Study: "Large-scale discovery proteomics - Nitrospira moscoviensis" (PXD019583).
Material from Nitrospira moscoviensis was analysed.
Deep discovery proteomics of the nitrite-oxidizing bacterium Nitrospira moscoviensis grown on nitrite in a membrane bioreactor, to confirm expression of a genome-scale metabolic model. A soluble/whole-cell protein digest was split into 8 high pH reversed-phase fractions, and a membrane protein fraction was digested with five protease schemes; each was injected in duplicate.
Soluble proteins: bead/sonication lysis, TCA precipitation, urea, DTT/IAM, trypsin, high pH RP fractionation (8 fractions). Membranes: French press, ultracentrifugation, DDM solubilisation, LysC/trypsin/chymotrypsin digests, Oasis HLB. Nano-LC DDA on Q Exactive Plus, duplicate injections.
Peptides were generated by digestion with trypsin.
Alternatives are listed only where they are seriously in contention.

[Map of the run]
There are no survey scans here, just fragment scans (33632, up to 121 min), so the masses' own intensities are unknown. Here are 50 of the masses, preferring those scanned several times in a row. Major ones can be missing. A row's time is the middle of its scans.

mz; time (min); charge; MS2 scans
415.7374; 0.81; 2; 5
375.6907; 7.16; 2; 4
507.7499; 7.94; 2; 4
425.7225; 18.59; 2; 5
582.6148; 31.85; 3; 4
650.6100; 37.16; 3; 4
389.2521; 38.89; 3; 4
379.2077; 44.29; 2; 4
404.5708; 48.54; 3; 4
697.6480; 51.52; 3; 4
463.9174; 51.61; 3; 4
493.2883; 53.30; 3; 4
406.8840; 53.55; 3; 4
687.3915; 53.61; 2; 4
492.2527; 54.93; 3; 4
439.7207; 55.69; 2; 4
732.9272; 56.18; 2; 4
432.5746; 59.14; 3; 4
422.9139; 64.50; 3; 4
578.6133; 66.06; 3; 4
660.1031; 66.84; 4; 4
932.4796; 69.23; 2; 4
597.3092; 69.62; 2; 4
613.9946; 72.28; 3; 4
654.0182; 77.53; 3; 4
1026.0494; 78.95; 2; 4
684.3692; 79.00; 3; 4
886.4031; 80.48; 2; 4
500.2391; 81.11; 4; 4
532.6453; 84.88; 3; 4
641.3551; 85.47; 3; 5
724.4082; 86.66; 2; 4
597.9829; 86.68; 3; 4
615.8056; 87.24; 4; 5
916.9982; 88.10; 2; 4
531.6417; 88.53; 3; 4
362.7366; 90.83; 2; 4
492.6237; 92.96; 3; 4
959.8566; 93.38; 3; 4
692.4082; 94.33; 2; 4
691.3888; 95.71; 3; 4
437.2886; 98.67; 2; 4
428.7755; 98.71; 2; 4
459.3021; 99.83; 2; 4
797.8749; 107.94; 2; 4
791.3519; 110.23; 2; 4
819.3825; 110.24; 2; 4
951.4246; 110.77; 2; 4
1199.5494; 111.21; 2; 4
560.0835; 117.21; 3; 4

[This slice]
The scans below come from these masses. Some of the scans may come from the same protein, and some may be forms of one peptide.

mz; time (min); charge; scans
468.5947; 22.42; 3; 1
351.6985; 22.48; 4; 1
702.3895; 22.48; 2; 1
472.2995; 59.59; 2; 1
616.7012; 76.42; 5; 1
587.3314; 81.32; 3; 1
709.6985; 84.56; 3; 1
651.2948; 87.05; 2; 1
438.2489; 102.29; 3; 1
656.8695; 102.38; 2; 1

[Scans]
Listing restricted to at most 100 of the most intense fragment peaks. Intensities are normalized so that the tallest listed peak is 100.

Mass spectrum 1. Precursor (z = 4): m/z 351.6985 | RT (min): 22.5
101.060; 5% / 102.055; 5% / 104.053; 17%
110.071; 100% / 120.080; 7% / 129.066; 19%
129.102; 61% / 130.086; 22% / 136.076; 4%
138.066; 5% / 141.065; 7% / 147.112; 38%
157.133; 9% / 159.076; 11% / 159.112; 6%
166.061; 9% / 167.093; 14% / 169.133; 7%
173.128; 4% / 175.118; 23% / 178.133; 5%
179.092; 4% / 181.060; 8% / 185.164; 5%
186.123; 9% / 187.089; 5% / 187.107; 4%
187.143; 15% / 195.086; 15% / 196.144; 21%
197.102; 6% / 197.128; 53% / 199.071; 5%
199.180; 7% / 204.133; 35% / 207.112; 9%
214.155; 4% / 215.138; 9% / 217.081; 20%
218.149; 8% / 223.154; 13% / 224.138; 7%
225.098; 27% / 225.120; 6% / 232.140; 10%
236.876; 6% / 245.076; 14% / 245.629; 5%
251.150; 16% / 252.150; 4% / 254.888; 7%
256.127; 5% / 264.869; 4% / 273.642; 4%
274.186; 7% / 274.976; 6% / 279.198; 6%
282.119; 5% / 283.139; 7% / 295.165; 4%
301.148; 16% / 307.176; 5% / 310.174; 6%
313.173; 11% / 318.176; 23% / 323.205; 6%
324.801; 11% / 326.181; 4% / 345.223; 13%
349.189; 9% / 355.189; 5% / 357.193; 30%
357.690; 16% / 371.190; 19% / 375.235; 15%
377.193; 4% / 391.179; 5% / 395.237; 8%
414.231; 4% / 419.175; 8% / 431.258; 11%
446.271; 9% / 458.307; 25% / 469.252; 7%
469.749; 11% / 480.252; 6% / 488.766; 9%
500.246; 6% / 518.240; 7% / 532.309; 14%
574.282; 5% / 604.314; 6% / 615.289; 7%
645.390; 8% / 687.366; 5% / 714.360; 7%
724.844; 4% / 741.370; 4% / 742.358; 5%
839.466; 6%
Peptide matches:
* QIVSHGHLTLNGK | very strong, 99%
Source protein: Small ribosomal subunit protein uS4 (rpsD, A0A0K2G9P3)
Fragment ions: 110.071: immonium H, 129.102: y(1)-H2O, 130.086: y(1)-NH3, 147.112: y(1), 186.123: y(2)-H2O, 187.107: y(2)-NH3, 204.133: y(2), 214.155: a(2), 224.138: b(2)-H2O, 225.120: b(2)-NH3, 282.119: internal SHG, 301.148: y(3)-NH3, 318.176: y(3), 326.181: y(9)+++, 355.189: y(10)+++, 371.190: b(7)-H2O++, 414.231: y(4)-NH3, 419.175: internal SHGH, 431.258: y(4), 480.252: y(9)-NH3++, 488.766: y(9)++, 532.309: y(5), 604.314: b(6)-H2O, 645.390: y(6), 741.370: b(7)-H2O, 742.358: b(7)-NH3, 839.466: y(8)

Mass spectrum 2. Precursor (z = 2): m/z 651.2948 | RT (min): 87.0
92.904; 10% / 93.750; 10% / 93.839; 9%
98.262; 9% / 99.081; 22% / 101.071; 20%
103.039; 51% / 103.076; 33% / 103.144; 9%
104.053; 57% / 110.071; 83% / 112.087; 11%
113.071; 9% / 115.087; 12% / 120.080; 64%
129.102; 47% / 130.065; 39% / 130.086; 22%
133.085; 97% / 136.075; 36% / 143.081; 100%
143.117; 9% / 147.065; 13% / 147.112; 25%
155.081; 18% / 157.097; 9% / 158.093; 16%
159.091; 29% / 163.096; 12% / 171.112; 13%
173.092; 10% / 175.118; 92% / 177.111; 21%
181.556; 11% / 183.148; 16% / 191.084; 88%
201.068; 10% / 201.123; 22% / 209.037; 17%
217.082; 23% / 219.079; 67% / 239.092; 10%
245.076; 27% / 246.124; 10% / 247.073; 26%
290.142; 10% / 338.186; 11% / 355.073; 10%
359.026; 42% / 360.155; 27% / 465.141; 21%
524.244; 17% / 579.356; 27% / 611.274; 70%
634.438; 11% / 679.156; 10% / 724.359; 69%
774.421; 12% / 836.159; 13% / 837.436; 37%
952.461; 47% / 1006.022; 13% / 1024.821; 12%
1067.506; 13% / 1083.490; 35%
Peptide matches:
* SMMDILSFSDR | very strong, 99%
Source protein: Transporter (NITMOv2_3437, A0A0K2GG36)
Fragment ions: 104.053: immonium M, 112.087: immonium R-NH3, 120.080: immonium F, 158.093: y(1)-NH3, 175.118: y(1), 191.084: a(2), 201.068: b(2)-H2O, 219.079: b(2), 290.142: y(2), 360.155: y(3)-NH3, 465.141: b(4), 524.244: y(4), 611.274: y(5), 724.359: y(6), 837.436: y(7), 952.461: y(8), 1083.490: y(9)

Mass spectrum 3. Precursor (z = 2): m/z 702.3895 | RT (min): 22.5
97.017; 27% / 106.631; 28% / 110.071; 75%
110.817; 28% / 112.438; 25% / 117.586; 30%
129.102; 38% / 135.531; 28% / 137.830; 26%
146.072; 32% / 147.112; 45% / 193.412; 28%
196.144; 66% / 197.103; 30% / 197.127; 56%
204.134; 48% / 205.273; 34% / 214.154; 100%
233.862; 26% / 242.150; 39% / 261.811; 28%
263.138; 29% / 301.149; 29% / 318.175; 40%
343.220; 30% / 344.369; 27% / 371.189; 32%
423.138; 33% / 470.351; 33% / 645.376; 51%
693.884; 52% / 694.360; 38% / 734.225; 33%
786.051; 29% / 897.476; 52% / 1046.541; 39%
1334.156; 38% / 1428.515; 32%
The same neutral mass as scan 1, in a different charge state and at about the same time. Recurring here: that scan's y(1), y(2) and y(3).
Peptide matches:
* QIVSHGHLTLNGK | strong, 90%
Source protein: Small ribosomal subunit protein uS4 (rpsD, A0A0K2G9P3)
Fragment ions: 110.071: immonium H, 129.102: y(1)-H2O, 147.112: y(1), 204.134: y(2), 214.154: a(2), 242.150: b(2), 301.149: y(3)-NH3, 318.175: y(3), 371.189: b(7)-H2O++, 693.884: p-NH3++, 1046.541: y(10)-NH3

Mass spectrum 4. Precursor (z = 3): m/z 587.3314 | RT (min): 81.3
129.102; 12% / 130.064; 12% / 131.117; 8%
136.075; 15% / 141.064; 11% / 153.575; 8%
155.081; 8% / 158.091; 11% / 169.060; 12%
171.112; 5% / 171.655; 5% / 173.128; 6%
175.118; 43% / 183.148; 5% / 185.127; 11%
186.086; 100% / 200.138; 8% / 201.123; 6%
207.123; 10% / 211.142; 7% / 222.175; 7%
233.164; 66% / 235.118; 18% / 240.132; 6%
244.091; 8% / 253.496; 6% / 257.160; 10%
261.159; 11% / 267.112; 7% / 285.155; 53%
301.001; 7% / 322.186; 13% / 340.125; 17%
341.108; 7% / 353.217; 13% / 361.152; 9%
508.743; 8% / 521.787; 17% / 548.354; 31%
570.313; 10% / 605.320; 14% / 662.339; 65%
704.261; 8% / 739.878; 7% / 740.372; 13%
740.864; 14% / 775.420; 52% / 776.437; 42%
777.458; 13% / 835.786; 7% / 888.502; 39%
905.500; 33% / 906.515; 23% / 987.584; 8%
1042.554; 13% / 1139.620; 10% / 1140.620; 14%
Peptide matches: unassigned
Part of the spectrum fits: ANVILGPWFR (2+, m/z 586.83): 175.118: y(1), 186.086: b(2), 285.155: b(3), 322.186: y(2), 605.320: y(4), 662.339: y(5), 775.420: y(6), 987.584: y(8)

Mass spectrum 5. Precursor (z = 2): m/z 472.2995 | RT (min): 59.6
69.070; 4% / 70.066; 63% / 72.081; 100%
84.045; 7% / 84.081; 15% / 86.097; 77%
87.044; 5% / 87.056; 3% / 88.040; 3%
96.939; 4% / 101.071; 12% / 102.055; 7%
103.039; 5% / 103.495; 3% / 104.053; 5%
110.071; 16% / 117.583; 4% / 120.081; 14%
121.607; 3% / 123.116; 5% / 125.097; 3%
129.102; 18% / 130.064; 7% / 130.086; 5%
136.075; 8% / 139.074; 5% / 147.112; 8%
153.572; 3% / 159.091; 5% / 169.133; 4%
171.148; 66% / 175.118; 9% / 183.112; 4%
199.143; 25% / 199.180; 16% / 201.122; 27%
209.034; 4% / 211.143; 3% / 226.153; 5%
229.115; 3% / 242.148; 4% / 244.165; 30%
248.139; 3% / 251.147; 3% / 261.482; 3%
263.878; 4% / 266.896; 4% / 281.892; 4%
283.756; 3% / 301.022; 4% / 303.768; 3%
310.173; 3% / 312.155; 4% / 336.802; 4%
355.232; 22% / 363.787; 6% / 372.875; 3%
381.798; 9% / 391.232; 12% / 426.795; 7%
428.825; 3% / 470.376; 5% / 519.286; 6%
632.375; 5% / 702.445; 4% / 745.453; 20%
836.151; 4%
Peptide matches:
* VVLIQFPK | very strong, 99%
Source protein: Transporter (NITMOv2_3437, A0A0K2GG36)
Fragment ions: 70.066: immonium P, 72.081: immonium V, 84.045: immonium Q-NH3, 84.081: immonium K-NH3, 86.097: immonium L/I, 101.071: immonium Q, 120.081: immonium F, 129.102: y(1)-H2O, 130.086: y(1)-NH3, 147.112: y(1), 171.148: a(2), 199.143: b(2), 226.153: y(2)-H2O, 242.148: internal IQ, 244.165: y(2), 355.232: internal LIQ, 391.232: y(3), 519.286: y(4), 632.375: y(5), 745.453: y(6)

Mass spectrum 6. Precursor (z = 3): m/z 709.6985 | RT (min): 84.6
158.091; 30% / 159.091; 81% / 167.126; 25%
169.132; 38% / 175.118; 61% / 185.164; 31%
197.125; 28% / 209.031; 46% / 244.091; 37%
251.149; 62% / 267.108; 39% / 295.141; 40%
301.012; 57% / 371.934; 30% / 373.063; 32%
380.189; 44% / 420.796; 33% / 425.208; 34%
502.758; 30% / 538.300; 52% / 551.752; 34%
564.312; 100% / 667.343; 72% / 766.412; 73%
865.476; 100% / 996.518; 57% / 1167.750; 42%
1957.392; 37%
Peptide matches:
* EHIALPVNEQMVVELYSR | very strong, 99%
Source protein: Small ribosomal subunit protein uS4 (rpsD, A0A0K2G9P3)
Fragment ions: 158.091: y(1)-NH3, 175.118: y(1), 244.091: internal NE, 251.149: internal HI, 267.108: b(2), 380.189: b(3), 425.208: y(3), 538.300: y(4), 564.312: b(5), 667.343: y(5), 766.412: y(6), 865.476: y(7), 996.518: y(8)

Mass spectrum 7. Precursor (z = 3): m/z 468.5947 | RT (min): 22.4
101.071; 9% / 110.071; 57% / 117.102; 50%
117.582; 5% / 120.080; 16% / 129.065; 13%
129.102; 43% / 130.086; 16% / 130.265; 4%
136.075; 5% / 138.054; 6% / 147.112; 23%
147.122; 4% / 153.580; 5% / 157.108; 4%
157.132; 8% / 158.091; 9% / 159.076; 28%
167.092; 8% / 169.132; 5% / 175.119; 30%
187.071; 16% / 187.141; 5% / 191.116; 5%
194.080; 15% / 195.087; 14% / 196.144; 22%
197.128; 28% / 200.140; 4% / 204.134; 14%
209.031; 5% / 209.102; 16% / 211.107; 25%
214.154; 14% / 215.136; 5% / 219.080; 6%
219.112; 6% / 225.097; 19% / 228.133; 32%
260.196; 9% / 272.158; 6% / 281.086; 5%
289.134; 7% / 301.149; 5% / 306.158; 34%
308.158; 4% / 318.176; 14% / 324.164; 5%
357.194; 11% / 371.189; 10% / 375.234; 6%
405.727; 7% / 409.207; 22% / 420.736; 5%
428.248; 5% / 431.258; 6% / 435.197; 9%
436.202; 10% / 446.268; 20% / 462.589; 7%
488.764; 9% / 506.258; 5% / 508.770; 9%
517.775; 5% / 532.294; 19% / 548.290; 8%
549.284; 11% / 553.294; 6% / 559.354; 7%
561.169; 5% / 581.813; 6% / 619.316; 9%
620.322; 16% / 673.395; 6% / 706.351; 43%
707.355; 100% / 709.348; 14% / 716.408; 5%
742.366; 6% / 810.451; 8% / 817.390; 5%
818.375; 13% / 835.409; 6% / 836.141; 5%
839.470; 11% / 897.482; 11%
Same neutral mass as scan 3, at another charge and at about the same time. Shared peaks include scan 3's y(1), y(2) and y(3).
Peptide matches:
* QIVSHGHLTLNGK | very strong, 99%
Source protein: Small ribosomal subunit protein uS4 (rpsD, A0A0K2G9P3)
Fragment ions: 101.071: a(1), 110.071: immonium H, 129.102: y(1)-H2O, 130.086: y(1)-NH3, 147.112: y(1), 204.134: y(2), 214.154: a(2), 301.149: y(3)-NH3, 318.176: y(3), 324.164: internal VSH, 371.189: b(7)-H2O++, 428.248: b(4), 431.258: y(4), 462.589: p-H2O+++, 488.764: y(9)++, 581.813: y(11)++, 742.366: b(7)-NH3, 839.470: y(8)

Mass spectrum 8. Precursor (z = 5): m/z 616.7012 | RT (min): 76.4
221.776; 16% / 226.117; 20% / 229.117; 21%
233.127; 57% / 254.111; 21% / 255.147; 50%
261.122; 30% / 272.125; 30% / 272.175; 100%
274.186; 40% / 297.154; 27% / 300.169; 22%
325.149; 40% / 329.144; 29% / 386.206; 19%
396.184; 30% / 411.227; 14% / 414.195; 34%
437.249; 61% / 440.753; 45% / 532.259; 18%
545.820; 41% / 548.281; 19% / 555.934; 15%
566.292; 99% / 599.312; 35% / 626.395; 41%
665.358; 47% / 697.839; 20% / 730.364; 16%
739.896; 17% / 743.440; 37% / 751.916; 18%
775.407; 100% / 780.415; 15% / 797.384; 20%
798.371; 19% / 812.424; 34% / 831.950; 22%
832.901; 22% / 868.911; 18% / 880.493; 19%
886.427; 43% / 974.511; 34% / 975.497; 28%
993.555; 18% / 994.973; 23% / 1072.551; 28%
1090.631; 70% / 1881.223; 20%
Peptide matches: unassigned

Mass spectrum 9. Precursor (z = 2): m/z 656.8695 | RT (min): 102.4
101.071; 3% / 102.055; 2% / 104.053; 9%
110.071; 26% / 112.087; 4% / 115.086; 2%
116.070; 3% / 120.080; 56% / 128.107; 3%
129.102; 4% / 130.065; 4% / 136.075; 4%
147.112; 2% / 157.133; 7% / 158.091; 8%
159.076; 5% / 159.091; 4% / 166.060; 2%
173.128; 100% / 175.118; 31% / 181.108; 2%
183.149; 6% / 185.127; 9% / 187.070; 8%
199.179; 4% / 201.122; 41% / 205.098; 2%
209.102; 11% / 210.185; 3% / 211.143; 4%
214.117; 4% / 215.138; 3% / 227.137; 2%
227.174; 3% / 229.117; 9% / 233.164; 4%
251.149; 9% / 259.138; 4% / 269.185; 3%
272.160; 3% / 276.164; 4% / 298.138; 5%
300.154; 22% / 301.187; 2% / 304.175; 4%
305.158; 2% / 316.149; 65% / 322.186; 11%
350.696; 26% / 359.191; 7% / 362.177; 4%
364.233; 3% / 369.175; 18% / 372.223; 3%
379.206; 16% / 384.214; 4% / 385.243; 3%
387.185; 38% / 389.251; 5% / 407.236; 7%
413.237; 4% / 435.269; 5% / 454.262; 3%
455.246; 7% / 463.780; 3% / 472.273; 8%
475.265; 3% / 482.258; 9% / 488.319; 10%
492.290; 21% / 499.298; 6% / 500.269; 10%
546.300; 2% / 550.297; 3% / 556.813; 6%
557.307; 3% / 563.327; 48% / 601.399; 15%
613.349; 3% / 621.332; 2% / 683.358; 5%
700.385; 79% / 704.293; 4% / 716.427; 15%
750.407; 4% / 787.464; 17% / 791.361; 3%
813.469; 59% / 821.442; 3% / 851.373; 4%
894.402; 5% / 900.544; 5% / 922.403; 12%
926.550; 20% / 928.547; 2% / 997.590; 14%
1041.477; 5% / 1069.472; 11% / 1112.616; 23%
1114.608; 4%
Peptide matches:
* SLDALLHALGFR | very strong, 99%
Source protein: Addiction module antidote protein (NITMOv2_0923, A0A0K2G9T5)
Fragment ions: 110.071: immonium H, 112.087: immonium R-NH3, 120.080: immonium F, 157.133: internal AL-CO, 158.091: y(1)-NH3, 159.076: internal DA-CO, 173.128: a(2), 175.118: y(1), 181.108: internal HA-CO, 185.127: internal AL, 187.070: internal DA, 199.179: internal LL-CO, 201.122: b(2), 205.098: internal GF, 209.102: internal HA, 227.174: internal LL, 229.117: internal LD, 251.149: internal LH, 298.138: b(3)-H2O, 300.154: internal LDA, 304.175: y(2)-H2O, 305.158: y(2)-NH3, 316.149: b(3), 322.186: y(2), 350.696: y(6)++, 359.191: a(4), 362.177: y(3)-NH3, 364.233: internal LLH, 369.175: b(4)-H2O, 379.206: y(3), 387.185: b(4), 407.236: y(7)++, 413.237: internal LDAL, 435.269: internal ALLH, 463.780: y(8)++, 472.273: a(5), 475.265: y(4)-NH3, 482.258: b(5)-H2O, 492.290: y(4), 499.298: y(9)++, 500.269: b(5), 546.300: y(5)-NH3, 556.813: y(10)++, 563.327: y(5), 613.349: b(6), 683.358: y(6)-NH3, 700.385: y(6), 750.407: b(7), 813.469: y(7), 821.442: b(8), 926.550: y(8), 997.590: y(9), 1112.616: y(10)

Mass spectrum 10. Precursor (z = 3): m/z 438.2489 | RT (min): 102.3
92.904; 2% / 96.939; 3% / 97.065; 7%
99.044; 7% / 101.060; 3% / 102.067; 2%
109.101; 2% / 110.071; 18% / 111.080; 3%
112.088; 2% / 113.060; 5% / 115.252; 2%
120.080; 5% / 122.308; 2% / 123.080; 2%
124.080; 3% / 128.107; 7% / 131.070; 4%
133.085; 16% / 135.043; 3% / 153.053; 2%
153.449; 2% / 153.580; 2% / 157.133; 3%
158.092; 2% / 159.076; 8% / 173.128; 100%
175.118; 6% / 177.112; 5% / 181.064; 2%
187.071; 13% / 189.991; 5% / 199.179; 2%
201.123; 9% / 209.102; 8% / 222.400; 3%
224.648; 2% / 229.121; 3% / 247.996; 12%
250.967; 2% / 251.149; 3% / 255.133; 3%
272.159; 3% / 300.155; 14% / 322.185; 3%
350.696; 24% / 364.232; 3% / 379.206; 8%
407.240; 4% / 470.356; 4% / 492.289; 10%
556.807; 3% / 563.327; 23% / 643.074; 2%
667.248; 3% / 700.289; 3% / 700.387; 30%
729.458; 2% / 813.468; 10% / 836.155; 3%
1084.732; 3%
The same neutral mass as scan 9, at another charge and at about the same time. The peaks in common include scan 9's y(3), y(4), y(5), y(6), y(6)++, y(7), y(7)++ and y(10)++.
Peptide matches:
* SLDALLHALGFR | very strong, 99%
Source protein: Addiction module antidote protein (NITMOv2_0923, A0A0K2G9T5)
Fragment ions: 110.071: immonium H, 112.088: immonium R-NH3, 120.080: immonium F, 158.092: y(1)-NH3, 159.076: internal DA-CO, 173.128: a(2), 175.118: y(1), 187.071: internal DA, 201.123: b(2), 209.102: internal HA, 251.149: internal LH, 300.155: internal LDA, 322.185: y(2), 350.696: y(6)++, 364.232: internal LLH, 379.206: y(3), 407.240: y(7)++, 492.289: y(4), 556.807: y(10)++, 563.327: y(5), 700.387: y(6), 813.468: y(7)

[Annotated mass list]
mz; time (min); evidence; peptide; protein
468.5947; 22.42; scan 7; QIVSHGHLTLNGK; rpsD
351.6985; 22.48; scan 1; QIVSHGHLTLNGK; rpsD
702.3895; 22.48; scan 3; QIVSHGHLTLNGK; rpsD
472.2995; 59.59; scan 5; VVLIQFPK; Transporter (A0A0K2GG36)
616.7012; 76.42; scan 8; unknown; -
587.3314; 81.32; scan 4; unknown; -
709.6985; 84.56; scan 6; EHIALPVNEQMVVELYSR; rpsD
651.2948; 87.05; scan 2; SMMDILSFSDR; Transporter (A0A0K2GG36)
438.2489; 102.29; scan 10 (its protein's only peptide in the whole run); SLDALLHALGFR; Addiction module antidote protein (A0A0K2G9T5) (rests on one peptide)
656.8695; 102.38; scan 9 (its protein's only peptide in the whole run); SLDALLHALGFR; Addiction module antidote protein (A0A0K2G9T5) (rests on one peptide)

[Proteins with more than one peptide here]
- Scans 1, 3, 6 and 7: 2 peptides of Small ribosomal subunit protein uS4 (rpsD, A0A0K2G9P3). These scans cover residues 118-130 and 191-208 of its 208 residues.
- Scans 2 and 5: 2 peptides of Transporter (NITMOv2_3437, A0A0K2GG36). These scans cover residues 116-126 and 132-139 of its 237 residues.